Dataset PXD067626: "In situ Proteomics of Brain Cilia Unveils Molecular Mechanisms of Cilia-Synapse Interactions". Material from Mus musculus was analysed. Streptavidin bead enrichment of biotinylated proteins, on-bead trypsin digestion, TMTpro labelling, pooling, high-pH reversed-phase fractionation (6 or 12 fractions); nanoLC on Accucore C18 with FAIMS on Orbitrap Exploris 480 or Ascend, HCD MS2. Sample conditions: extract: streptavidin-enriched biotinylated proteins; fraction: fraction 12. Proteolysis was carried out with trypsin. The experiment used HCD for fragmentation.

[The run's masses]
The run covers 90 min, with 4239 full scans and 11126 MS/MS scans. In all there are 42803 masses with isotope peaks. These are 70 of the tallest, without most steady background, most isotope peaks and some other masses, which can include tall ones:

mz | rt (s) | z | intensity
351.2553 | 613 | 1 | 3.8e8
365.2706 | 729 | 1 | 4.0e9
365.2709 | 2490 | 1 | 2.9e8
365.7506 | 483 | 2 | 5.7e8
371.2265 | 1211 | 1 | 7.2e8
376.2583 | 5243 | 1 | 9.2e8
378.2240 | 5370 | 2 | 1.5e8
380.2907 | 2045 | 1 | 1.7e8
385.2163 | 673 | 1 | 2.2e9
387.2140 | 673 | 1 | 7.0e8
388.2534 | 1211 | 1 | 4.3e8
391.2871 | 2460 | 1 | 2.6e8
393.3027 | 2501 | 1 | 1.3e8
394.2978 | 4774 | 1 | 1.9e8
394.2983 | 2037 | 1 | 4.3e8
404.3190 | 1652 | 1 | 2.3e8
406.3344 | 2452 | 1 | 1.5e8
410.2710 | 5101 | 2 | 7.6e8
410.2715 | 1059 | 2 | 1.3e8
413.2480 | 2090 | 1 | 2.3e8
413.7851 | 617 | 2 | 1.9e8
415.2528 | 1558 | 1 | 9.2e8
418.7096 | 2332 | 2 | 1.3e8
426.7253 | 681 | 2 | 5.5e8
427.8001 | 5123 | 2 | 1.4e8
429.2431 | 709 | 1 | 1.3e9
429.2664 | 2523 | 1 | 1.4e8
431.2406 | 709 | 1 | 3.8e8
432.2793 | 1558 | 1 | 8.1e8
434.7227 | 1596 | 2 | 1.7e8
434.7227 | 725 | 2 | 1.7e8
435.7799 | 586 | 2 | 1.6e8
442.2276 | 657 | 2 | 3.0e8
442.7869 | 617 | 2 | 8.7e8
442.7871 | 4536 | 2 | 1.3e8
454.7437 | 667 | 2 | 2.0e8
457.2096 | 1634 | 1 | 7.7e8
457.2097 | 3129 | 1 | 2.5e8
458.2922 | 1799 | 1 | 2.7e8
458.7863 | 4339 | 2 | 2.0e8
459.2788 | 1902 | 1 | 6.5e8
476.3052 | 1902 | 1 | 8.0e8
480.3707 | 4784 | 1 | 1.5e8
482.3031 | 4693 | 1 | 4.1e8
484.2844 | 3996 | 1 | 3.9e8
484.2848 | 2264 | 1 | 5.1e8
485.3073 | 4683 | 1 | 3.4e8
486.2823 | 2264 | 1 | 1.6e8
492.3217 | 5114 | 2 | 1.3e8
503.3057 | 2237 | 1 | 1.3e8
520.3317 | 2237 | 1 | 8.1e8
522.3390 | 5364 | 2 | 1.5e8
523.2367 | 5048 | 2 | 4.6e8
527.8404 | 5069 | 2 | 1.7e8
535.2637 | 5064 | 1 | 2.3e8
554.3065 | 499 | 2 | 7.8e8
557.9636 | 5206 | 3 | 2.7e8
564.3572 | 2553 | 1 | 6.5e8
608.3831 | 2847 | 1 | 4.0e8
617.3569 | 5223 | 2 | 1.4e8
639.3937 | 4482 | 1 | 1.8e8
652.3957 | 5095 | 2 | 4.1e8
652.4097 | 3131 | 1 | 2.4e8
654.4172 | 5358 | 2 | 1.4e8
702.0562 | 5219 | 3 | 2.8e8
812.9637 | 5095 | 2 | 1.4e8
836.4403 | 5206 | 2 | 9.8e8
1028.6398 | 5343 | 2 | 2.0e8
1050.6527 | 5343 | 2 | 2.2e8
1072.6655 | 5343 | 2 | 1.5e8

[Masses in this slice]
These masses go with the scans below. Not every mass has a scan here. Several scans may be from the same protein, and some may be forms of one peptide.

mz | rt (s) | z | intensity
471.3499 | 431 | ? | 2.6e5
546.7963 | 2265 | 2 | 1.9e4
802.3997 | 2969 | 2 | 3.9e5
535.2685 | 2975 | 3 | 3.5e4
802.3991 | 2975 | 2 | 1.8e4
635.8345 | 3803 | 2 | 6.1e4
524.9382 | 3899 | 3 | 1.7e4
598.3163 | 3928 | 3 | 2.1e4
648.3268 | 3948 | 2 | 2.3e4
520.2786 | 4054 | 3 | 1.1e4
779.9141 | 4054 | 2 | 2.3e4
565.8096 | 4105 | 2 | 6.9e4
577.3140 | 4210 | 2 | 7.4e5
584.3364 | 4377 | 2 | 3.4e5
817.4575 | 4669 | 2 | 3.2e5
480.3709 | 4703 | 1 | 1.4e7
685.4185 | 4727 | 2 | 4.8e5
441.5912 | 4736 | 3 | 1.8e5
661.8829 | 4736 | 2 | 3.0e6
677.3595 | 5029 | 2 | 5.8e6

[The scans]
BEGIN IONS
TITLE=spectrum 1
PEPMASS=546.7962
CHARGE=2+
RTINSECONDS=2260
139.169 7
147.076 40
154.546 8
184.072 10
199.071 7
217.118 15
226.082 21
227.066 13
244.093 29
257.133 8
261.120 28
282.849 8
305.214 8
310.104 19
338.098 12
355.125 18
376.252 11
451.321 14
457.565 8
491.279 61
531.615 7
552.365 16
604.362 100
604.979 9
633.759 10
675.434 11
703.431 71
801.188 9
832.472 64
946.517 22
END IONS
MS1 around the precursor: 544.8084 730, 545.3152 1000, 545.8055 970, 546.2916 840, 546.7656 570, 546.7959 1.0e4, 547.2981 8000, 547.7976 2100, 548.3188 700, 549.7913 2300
Assignments: 147.08 (y1 +Q) | 261.12 (y2 +N) | 376.25 (b1 +[+304.2071]-A) | 491.28 (b2 +D) | 604.36 (b3 +I) | 703.43 (b4 +V) | 832.47 (b5 +E) | 946.52 (b6 +N) | 244.09 (y2-NH3) | 675.43 (a4) | 305.21 (tag ion)
Sequences that fit:
- [+304.2071]-ADIVENQ, secure
Protein: Glutathione S-transferase Mu 1 (Gstm1, P10649)

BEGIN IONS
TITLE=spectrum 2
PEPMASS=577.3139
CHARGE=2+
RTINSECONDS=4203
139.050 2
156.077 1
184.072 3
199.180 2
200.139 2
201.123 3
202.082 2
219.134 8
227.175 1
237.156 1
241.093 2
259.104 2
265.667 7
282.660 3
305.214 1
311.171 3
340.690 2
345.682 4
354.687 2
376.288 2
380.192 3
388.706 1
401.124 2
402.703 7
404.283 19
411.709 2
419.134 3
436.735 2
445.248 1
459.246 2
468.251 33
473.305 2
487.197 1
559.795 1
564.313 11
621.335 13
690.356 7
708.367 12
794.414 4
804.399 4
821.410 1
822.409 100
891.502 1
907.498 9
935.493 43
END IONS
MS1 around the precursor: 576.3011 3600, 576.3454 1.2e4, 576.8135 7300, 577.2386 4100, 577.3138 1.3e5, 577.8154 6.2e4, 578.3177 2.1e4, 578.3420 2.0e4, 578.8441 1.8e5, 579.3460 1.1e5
Assignments: 219.13 (y2 +LS) | 404.28 (b1 +[+304.2071]-V) | 564.31 (b2 +C[+57.0215]) | 621.34 (b3 +G) | 708.37 (b4 +S) | 822.41 (b5 +N) | 935.49 (b6 +L) | 201.12 (y2-H2O) | 690.36 (b4-H2O) | 804.40 (b5-H2O) | 376.29 (a1) | 794.41 (a5) | 907.50 (a6) | 184.07 (internal SN-H2O) | 199.18 (internal LL-CO) | 202.08 (internal SN) | 227.18 (internal LL) | 241.09 (internal GSN-H2O) | 259.10 (internal GSN) | 419.13 (internal C[+57.0215]GSN) | 305.21 (tag ion)
Sequences that fit:
- [+304.2071]-VC[+57.0215]GSNLLS, secure
Protein: Myelin proteolipid protein (Plp1, P60202)

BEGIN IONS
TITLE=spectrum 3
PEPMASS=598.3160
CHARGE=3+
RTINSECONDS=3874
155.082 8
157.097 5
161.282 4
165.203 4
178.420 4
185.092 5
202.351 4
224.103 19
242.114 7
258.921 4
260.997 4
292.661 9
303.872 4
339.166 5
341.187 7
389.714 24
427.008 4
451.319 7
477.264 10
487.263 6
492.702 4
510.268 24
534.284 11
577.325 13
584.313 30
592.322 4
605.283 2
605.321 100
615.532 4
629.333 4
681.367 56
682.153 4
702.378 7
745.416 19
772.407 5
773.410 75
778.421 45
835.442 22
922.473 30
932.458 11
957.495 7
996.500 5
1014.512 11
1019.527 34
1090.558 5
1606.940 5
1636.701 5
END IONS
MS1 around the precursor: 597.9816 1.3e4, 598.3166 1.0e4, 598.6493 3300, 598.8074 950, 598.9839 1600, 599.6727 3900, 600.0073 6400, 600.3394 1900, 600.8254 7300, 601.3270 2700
Assignments: 487.26 (y5) | 584.31 (y6 +P) | 292.66 (y6^2+) | 681.37 (y7 +P) | 341.19 (y7^2+) | 778.42 (y8 +P) | 389.71 (y8^2+) | 835.44 (y9 +G) | 922.47 (y10 +S) | 1019.53 (y11 +P) | 510.27 (y11^2+) | 1090.56 (y12 +A) | 477.26 (b2 +[+304.2071]-GD) | 534.28 (b3 +G) | 605.32 (b4 +A) | 702.38 (b5 +P) | 773.41 (b6 +A) | 957.50 (b8 +PS) | 1014.51 (b9 +G) | 996.50 (b9-H2O) | 577.33 (a4) | 745.42 (a6) | 155.08 (internal GP) | 157.10 (internal PS-CO) | 185.09 (internal PS) | 224.10 (internal PSG-H2O) | 242.11 (internal PSG) | 339.17 (internal PSGP)
Sequences that fit:
- [+304.2071]-GDGAPAPSGPPPPGTGR via the M+1 peak, secure
Protein: Receptor expression-enhancing protein 1 (Reep1, Q8BGH4)

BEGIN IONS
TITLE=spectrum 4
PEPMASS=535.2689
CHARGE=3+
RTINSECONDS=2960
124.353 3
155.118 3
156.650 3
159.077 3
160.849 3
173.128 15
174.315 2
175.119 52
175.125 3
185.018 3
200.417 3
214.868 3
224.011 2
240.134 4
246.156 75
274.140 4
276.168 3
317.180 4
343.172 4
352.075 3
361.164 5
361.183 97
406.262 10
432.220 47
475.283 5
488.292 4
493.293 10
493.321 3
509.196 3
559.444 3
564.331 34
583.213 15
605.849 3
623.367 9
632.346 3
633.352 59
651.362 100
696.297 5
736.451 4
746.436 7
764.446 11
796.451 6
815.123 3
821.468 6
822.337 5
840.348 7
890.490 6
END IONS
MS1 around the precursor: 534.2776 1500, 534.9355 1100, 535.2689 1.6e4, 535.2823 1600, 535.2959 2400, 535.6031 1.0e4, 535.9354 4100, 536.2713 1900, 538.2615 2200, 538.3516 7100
Assignments: 175.12 (y1 +R) | 246.16 (y2 +A) | 361.18 (y3 +D) | 432.22 (y4 +A) | 583.21 (y5 +C[+47.9847]) | 696.30 (y6 +L) | 840.35 (y8 +GS) | 406.26 (b1 +[+304.2071]-T) | 493.29 (b2 +S) | 564.33 (b3 +A) | 651.36 (b4 +S) | 764.45 (b5 +I) | 821.47 (b6 +G) | 343.17 (y3-H2O) | 822.34 (y8-H2O) | 475.28 (b2-H2O) | 633.35 (b4-H2O) | 746.44 (b5-H2O) | 890.49 (b7-H2O) | 623.37 (a4) | 736.45 (a5) | 159.08 (internal SA)
Sequences that fit:
- [+304.2071]-TSASIGSLC[+47.9847]ADAR, probable
Protein: Myelin proteolipid protein (Plp1, P60202)

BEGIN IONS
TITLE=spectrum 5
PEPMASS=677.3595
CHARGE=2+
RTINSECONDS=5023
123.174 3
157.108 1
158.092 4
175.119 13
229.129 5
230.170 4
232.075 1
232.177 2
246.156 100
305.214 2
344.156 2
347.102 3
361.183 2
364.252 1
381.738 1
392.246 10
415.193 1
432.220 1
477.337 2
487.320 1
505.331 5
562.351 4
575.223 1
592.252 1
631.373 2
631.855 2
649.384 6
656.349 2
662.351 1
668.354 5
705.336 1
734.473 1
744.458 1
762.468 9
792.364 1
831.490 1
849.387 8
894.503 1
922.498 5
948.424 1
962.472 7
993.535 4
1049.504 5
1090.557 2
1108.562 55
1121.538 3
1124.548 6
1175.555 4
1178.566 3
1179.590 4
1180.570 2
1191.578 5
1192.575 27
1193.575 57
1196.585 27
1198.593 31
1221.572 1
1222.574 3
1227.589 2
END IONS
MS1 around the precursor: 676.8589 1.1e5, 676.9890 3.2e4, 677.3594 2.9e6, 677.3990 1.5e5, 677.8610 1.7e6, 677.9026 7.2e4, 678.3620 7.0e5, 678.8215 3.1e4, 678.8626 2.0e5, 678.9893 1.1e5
Relative to scan 4, this peptide measures about 250.08 Da lighter. Shared peaks include that scan's y1, y2, y3 and y4.
Assignments: 175.12 (y1 +R) | 246.16 (y2 +A) | 361.18 (y3 +D) | 432.22 (y4 +A) | 592.25 (y5 +C[+57.0215]) | 705.34 (y6 +L) | 792.36 (y7 +S) | 849.39 (y8 +G) | 962.47 (y9 +I) | 392.25 (b1 +[+304.2071]-S) | 505.33 (b2 +I) | 562.35 (b3 +G) | 649.38 (b4 +S) | 762.47 (b5 +L) | 922.50 (b6 +C[+57.0215]) | 993.54 (b7 +A) | 1108.56 (b8 +D) | 1179.59 (b9 +A) | 157.11 (y1-H2O) | 158.09 (y1-NH3) | 229.13 (y2-NH3) | 344.16 (y3-NH3) | 415.19 (y4-NH3) | 575.22 (y5-NH3) | 487.32 (b2-H2O) | 631.37 (b4-H2O) | 744.46 (b5-H2O) | 1090.56 (b8-H2O) | 364.25 (a1) | 477.34 (a2) | 734.47 (a5) | 894.50 (a6) | 668.35 (precursor-H2O^2+) | 232.08 (internal C[+57.0215]A) | 347.10 (internal C[+57.0215]AD) | 305.21 (tag ion)
Sequences that fit:
- [+304.2071]-SIGSLC[+57.0215]ADAR, secure
Protein: Myelin proteolipid protein (Plp1, P60202)

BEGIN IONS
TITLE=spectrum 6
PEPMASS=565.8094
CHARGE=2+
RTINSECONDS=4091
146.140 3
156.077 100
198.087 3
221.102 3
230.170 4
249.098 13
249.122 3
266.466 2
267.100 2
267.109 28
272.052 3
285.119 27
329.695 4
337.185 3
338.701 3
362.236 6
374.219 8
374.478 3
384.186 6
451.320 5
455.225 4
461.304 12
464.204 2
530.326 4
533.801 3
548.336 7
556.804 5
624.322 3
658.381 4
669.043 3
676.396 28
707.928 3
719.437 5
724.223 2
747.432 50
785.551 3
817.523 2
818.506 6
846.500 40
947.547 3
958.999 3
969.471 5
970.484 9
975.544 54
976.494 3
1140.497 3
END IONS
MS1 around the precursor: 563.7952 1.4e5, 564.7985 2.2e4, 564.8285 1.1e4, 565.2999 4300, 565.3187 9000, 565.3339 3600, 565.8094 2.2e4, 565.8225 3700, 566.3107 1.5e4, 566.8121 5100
Assignments: 156.08 (y1 +H) | 285.12 (y2 +E) | 384.19 (y3 +V) | 455.23 (y4 +A) | 362.24 (b1 +[+304.2071]-G) | 461.30 (b2 +V) | 548.34 (b3 +S) | 676.40 (b4 +Q) | 747.43 (b5 +A) | 846.50 (b6 +V) | 975.54 (b7 +E) | 267.11 (y2-H2O) | 530.33 (b3-H2O) | 658.38 (b4-H2O) | 719.44 (a5) | 818.51 (a6) | 947.55 (a7) | 556.80 (precursor-H2O^2+)
Sequences that fit:
- [+304.2071]-GVSQAVEH, secure
Protein: Alpha-enolase (Eno1, P17182)

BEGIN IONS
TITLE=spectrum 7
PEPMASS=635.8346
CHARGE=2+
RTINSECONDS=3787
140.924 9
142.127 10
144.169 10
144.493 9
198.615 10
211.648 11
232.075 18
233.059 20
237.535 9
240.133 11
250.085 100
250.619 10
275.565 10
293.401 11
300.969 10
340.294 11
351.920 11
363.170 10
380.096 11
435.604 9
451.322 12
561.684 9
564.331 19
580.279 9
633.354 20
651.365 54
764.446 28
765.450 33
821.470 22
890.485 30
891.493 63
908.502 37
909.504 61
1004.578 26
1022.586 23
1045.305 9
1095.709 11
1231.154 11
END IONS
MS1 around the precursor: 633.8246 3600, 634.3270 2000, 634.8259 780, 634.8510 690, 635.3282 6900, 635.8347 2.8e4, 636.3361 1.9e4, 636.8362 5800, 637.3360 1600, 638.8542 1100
Compared with scan 4, this peptide measures about 333.13 Da lighter. Shared peaks include scan 4's b3, b4, b5 and b6. Moved by the same mass: that scan's y5 to 250.09 (y2 here), y6 to 363.17 (y3 here).
Assignments: 250.09 (y2 +C[+57.0215]A) | 363.17 (y3 +L) | 564.33 (b3 +[+304.2071]-TSA) | 651.37 (b4 +S) | 764.45 (b5 +I) | 821.47 (b6 +G) | 908.50 (b7 +S) | 232.08 (y2-H2O) | 633.35 (b4-H2O) | 890.49 (b7-H2O)
Sequences that fit:
- [+304.2071]-TSASIGSLC[+57.0215]A, secure
Protein: Myelin proteolipid protein (Plp1, P60202)

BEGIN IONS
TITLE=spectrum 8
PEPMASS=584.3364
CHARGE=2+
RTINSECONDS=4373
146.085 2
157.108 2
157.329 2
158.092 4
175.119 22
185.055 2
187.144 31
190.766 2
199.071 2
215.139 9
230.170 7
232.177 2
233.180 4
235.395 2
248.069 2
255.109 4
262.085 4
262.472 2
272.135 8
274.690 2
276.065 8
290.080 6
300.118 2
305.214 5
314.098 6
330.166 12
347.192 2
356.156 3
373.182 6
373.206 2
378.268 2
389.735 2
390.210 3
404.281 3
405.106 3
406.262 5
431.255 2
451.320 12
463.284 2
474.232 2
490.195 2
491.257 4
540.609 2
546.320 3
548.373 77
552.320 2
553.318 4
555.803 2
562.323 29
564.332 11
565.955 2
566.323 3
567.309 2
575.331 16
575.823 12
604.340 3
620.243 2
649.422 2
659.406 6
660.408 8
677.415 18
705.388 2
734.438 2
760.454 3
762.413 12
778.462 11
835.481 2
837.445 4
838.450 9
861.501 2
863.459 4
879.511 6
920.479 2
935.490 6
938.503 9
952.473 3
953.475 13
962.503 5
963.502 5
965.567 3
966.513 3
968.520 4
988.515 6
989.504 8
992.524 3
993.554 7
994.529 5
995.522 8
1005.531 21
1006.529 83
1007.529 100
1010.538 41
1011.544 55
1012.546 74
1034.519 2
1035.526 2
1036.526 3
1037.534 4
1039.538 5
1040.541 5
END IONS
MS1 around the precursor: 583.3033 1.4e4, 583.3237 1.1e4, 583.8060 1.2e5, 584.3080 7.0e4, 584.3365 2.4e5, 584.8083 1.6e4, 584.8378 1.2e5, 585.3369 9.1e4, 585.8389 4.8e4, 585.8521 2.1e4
Assignments: 175.12 (y1 +R) | 390.21 (y3 +TN) | 491.26 (y4 +T) | 604.34 (y5 +L) | 705.39 (y6 +T) | 762.41 (y7 +G) | 406.26 (b1 +[+304.2071]-T) | 463.28 (b2 +G) | 564.33 (b3 +T) | 677.42 (b4 +L) | 778.46 (b5 +T) | 879.51 (b6 +T) | 993.55 (b7 +N) | 157.11 (y1-H2O) | 158.09 (y1-NH3) | 272.14 (y2-NH3) | 373.18 (y3-NH3) | 474.23 (y4-NH3) | 546.32 (b3-H2O) | 659.41 (b4-H2O) | 760.45 (b5-H2O) | 861.50 (b6-H2O) | 378.27 (a1) | 649.42 (a4) | 575.33 (precursor-H2O^2+) | 575.82 (precursor-NH3^2+) | 305.21 (tag ion)
Sequences that fit:
- [+304.2071]-TGTLTTNR, secure
Protein: Plasma membrane calcium-transporting ATPase 2 (Atp2b2, Q9R0K7)

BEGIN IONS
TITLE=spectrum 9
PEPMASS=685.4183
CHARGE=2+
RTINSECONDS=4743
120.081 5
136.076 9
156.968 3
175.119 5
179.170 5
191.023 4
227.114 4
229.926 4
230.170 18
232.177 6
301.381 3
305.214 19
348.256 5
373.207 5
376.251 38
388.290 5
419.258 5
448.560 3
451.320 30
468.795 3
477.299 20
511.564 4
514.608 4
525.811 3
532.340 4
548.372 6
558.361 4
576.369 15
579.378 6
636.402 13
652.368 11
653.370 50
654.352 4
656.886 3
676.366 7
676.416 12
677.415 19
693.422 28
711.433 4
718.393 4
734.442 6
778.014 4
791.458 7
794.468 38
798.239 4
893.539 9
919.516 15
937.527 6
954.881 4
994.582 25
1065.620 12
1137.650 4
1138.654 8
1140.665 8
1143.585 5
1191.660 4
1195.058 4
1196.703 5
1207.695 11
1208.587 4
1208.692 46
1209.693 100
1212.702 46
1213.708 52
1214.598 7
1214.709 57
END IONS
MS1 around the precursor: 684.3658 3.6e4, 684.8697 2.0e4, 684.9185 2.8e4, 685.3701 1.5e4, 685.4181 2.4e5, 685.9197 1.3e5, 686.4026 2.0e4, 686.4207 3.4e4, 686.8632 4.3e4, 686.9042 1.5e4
Assignments: 451.32 (y1 +K[+304.2071]) | 579.38 (y2 +Q) | 636.40 (y3 +G) | 693.42 (y4 +G) | 794.47 (y5 +T) | 893.54 (y6 +V) | 994.58 (y7 +T) | 376.25 (b1 +[+304.2071]-A) | 477.30 (b2 +T) | 576.37 (b3 +V) | 677.42 (b4 +T) | 734.44 (b5 +G) | 791.46 (b6 +G) | 919.52 (b7 +Q) | 558.36 (b3-H2O) | 348.26 (a1) | 548.37 (a3) | 676.42 (precursor-H2O^2+) | 305.21 (tag ion)
Sequences that fit:
- [+304.2071]-ATVTGGQK[+304.2071], secure
Protein: Myelin proteolipid protein (Plp1, P60202)

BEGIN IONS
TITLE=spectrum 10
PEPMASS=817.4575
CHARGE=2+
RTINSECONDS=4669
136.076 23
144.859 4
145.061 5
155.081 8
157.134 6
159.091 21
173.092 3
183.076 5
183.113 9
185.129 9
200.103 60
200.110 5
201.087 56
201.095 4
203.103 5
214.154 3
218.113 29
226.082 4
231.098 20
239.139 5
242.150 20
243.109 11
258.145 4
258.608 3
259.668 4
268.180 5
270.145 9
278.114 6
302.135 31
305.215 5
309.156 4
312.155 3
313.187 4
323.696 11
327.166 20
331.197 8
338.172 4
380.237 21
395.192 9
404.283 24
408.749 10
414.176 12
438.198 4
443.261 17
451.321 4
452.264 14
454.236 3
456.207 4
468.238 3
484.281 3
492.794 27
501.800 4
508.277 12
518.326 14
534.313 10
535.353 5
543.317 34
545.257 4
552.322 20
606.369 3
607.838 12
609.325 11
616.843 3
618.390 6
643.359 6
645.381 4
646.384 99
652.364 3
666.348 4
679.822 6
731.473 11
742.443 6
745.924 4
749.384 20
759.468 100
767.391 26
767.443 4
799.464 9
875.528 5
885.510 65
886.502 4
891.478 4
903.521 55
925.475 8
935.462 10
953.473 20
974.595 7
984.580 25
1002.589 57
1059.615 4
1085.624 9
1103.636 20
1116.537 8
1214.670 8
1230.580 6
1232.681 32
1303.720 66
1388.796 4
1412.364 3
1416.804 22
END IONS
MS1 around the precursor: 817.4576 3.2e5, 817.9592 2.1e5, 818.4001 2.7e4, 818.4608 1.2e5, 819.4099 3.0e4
Assignments: 218.11 (y2 +QA) | 331.20 (y3 +I) | 404.28 (b1 +[+304.2071]-V) | 518.33 (b2 +N) | 646.38 (b3 +Q) | 759.47 (b4 +I) | 903.52 (b6 +GS) | 1002.59 (b7 +V) | 1103.64 (b8 +T) | 1232.68 (b9 +E) | 1303.72 (b10 +A) | 1416.80 (b11 +I) | 200.10 (y2-H2O) | 201.09 (y2-NH3) | 313.19 (y3-H2O) | 742.44 (b4-NH3) | 799.46 (b5-NH3) | 885.51 (b6-H2O) | 886.50 (b6-NH3) | 984.58 (b7-H2O) | 1085.62 (b8-H2O) | 1214.67 (b9-H2O) | 618.39 (a3) | 731.47 (a4) | 875.53 (a6) | 974.60 (a7) | 145.06 (internal GS) | 157.13 (internal AI-CO) | 185.13 (internal AI) | 203.10 (internal TE-CO) | 214.15 (internal QI-CO) | 231.10 (internal TE) | 242.15 (internal QI) | 243.11 (internal NQ) | 258.15 (internal IGS) | 302.14 (internal TEA) | 305.22 (tag ion)
Sequences that fit:
- [+304.2071]-VNQIGSVTEAIQA, secure
Protein: Gamma-enolase (Eno2, P17183)

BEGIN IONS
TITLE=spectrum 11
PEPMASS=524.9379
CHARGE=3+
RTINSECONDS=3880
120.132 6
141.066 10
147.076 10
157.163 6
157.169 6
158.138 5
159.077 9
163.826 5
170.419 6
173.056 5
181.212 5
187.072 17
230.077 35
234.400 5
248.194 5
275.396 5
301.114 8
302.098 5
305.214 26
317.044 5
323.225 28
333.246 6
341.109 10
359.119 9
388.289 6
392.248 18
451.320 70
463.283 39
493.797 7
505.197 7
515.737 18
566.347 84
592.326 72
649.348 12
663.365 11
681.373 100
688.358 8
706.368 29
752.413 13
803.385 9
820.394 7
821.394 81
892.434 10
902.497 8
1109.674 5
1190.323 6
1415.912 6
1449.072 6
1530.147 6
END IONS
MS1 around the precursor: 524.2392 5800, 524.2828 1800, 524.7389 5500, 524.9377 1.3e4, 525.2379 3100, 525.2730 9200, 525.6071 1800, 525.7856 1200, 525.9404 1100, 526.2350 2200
Assignments: 451.32 (y1 +K[+304.2071]) | 566.35 (y2 +D) | 681.37 (y3 +D) | 752.41 (y4 +A) | 392.25 (b1 +[+304.2071]-S) | 463.28 (b2 +A) | 592.33 (b3 +E) | 649.35 (b4 +G) | 706.37 (b5 +G) | 821.39 (b6 +D) | 892.43 (b7 +A) | 663.37 (y3-H2O) | 688.36 (b5-H2O) | 803.39 (b6-H2O) | 159.08 (internal EG-CO) | 173.06 (internal GD) | 187.07 (internal EG) | 230.08 (internal GGD) | 301.11 (internal GGDA) | 302.10 (internal DAD) | 359.12 (internal EGGD) | 305.21 (tag ion)
Sequences that fit:
- [+304.2071]-SAEGGDADDK[+304.2071], secure
Protein: Plasma membrane calcium-transporting ATPase 2 (Atp2b2, Q9R0K7)

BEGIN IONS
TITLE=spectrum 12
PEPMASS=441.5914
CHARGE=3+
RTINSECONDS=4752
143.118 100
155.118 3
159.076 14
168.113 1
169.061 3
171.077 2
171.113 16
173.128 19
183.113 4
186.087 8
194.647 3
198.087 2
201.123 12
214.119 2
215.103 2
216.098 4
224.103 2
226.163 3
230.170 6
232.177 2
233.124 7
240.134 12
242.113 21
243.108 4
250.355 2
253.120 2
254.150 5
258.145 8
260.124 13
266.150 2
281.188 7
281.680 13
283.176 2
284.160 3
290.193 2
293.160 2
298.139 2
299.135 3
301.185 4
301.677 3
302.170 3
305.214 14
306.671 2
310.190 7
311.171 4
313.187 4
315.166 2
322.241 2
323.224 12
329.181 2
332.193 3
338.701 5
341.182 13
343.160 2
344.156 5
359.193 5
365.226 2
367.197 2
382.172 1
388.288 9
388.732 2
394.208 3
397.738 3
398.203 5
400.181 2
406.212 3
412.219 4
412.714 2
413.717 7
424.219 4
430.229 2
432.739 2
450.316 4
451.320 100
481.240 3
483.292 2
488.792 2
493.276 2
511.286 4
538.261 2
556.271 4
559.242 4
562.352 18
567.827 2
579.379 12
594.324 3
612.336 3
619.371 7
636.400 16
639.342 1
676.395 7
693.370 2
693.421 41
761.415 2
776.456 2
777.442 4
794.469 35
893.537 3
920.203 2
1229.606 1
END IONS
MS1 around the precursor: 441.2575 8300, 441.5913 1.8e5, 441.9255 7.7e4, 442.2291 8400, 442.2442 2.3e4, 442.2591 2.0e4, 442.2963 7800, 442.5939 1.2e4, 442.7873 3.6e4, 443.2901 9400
Compared with scan 9, this peptide measures about 47.07 Da lighter. The peaks in common include that scan's y1, y2, y3, y4, y5 and y6. Moved by the same mass: that scan's b1 to 329.18 (b4 here), b2 to 430.23 (b5 here).
Assignments: 451.32 (y1 +K[+304.2071]) | 226.16 (y1^2+) | 579.38 (y2 +Q) | 290.19 (y2^2+) | 636.40 (y3 +G) | 693.42 (y4 +G) | 794.47 (y5 +T) | 397.74 (y5^2+) | 893.54 (y6 +V) | 171.11 (b2 +GL) | 258.15 (b3 +S) | 329.18 (b4 +A) | 430.23 (b5 +T) | 562.35 (y2-NH3) | 281.68 (y2-NH3^2+) | 619.37 (y3-NH3) | 310.19 (y3-NH3^2+) | 676.40 (y4-NH3) | 338.70 (y4-NH3^2+) | 776.46 (y5-H2O) | 777.44 (y5-NH3) | 388.73 (y5-H2O^2+) | 488.79 (y7-H2O^2+) | 567.83 (y9-H2O^2+) | 240.13 (b3-H2O) | 311.17 (b4-H2O) | 412.22 (b5-H2O) | 511.29 (b6-H2O) | 612.34 (b7-H2O) | 143.12 (a2) | 301.19 (a4) | 159.08 (internal SA) | 173.13 (internal LS-CO) | 183.11 (internal LS-H2O) | 186.09 (internal GQ) | 198.09 (internal TGG-H2O) | 201.12 (internal LS) | 216.10 (internal TGG) | 242.11 (internal SAT-H2O) | 243.11 (internal GGQ) | 260.12 (internal SAT) | 284.16 (internal TVT-H2O) | 302.17 (internal TVT) | 315.17 (internal VTGG) | 344.16 (internal TGGQ) | 359.19 (internal SATV) | 305.21 (tag ion)
Sequences that fit:
- GLSATVTGGQK[+304.2071], secure
Protein: Myelin proteolipid protein (Plp1, P60202)

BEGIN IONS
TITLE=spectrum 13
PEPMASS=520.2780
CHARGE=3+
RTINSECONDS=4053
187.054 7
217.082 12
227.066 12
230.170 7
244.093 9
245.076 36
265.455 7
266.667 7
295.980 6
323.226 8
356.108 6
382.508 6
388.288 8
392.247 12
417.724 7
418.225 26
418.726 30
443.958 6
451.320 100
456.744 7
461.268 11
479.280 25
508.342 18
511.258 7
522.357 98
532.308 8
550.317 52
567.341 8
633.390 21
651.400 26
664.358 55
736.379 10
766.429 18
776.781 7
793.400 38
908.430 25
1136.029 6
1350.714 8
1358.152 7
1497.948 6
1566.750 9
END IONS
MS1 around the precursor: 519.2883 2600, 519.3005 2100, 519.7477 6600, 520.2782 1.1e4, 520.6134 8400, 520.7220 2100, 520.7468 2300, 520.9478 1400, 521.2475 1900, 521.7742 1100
Assignments: 451.32 (y1 +K[+304.2071]) | 522.36 (y2 +A) | 651.40 (y3 +E) | 766.43 (y4 +D) | 392.25 (b1 +[+304.2071]-S) | 479.28 (b2 +S) | 550.32 (b3 +A) | 664.36 (b4 +N) | 793.40 (b5 +E) | 908.43 (b6 +D) | 633.39 (y3-H2O) | 461.27 (b2-H2O) | 532.31 (b3-H2O) | 217.08 (internal ED-CO) | 227.07 (internal ED-H2O) | 244.09 (internal NE) | 245.08 (internal ED)
Sequences that fit:
- [+304.2071]-SSANEDEAK[+304.2071], secure
Protein: Synapsin-2 (Syn2, Q64332)

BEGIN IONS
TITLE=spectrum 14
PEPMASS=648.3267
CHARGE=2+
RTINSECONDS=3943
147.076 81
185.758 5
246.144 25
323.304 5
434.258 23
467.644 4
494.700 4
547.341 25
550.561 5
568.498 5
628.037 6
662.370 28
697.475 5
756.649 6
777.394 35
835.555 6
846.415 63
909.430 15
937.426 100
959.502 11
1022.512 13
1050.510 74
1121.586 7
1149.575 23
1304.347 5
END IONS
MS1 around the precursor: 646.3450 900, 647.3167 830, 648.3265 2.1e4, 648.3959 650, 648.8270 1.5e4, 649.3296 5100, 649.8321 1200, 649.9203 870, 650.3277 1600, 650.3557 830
Assignments: 147.08 (y1 +Q) | 246.14 (y2 +V) | 434.26 (b1 +[+304.2071]-E) | 547.34 (b2 +I) | 662.37 (b3 +D) | 777.39 (b4 +D) | 937.43 (b5 +C[+57.0215]) | 1050.51 (b6 +L) | 1149.58 (b7 +V) | 909.43 (a5) | 1022.51 (a6) | 1121.59 (a7)
Sequences that fit:
- [+304.2071]-EIDDC[+57.0215]LVQ, secure
Protein: Receptor expression-enhancing protein 1 (Reep1, Q8BGH4)

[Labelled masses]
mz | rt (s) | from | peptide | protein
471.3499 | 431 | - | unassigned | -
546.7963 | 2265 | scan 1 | [+304.2071]-ADIVENQ | Gstm1
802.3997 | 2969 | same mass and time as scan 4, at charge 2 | [+304.2071]-TSASIGSLC[+47.9847]ADAR | Plp1
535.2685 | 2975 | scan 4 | [+304.2071]-TSASIGSLC[+47.9847]ADAR | Plp1
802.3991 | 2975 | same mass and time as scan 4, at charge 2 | [+304.2071]-TSASIGSLC[+47.9847]ADAR | Plp1
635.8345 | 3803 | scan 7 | [+304.2071]-TSASIGSLC[+57.0215]A | Plp1
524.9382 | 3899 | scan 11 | [+304.2071]-SAEGGDADDK[+304.2071] | Atp2b2
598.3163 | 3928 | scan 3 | [+304.2071]-GDGAPAPSGPPPPGTGR via the M+1 peak | Reep1
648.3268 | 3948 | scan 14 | [+304.2071]-EIDDC[+57.0215]LVQ | Reep1
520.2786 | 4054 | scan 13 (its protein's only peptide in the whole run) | [+304.2071]-SSANEDEAK[+304.2071] | Syn2 (rests on one peptide)
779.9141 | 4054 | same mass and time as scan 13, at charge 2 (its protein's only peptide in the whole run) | [+304.2071]-SSANEDEAK[+304.2071] | Syn2 (rests on one peptide)
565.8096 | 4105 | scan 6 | [+304.2071]-GVSQAVEH | Eno1
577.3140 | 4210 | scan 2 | [+304.2071]-VC[+57.0215]GSNLLS | Plp1
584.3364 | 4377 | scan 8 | [+304.2071]-TGTLTTNR | Atp2b2
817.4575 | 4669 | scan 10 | [+304.2071]-VNQIGSVTEAIQA | Eno2
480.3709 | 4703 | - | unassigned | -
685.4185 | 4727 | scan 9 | [+304.2071]-ATVTGGQK[+304.2071] | Plp1
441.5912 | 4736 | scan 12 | GLSATVTGGQK[+304.2071] | Plp1
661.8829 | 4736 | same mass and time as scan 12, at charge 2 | GLSATVTGGQK[+304.2071] | Plp1
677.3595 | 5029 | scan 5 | [+304.2071]-SIGSLC[+57.0215]ADAR | Plp1

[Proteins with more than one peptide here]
- Scans 2, 4, 5, 7, 9 and 12: 6 peptides of Myelin proteolipid protein (Plp1, P60202). These scans cover residues 112-122, 193-205 and 219-226 of its 277 residues.
- Scans 3 and 14: 2 peptides of Receptor expression-enhancing protein 1 (Reep1, Q8BGH4). These scans cover residues 102-109 and 161-177 of its 201 residues.
- Scans 8 and 11: 2 peptides of Plasma membrane calcium-transporting ATPase 2 (Atp2b2, Q9R0K7). These scans cover residues 319-328 and 456-463 of its 1198 residues.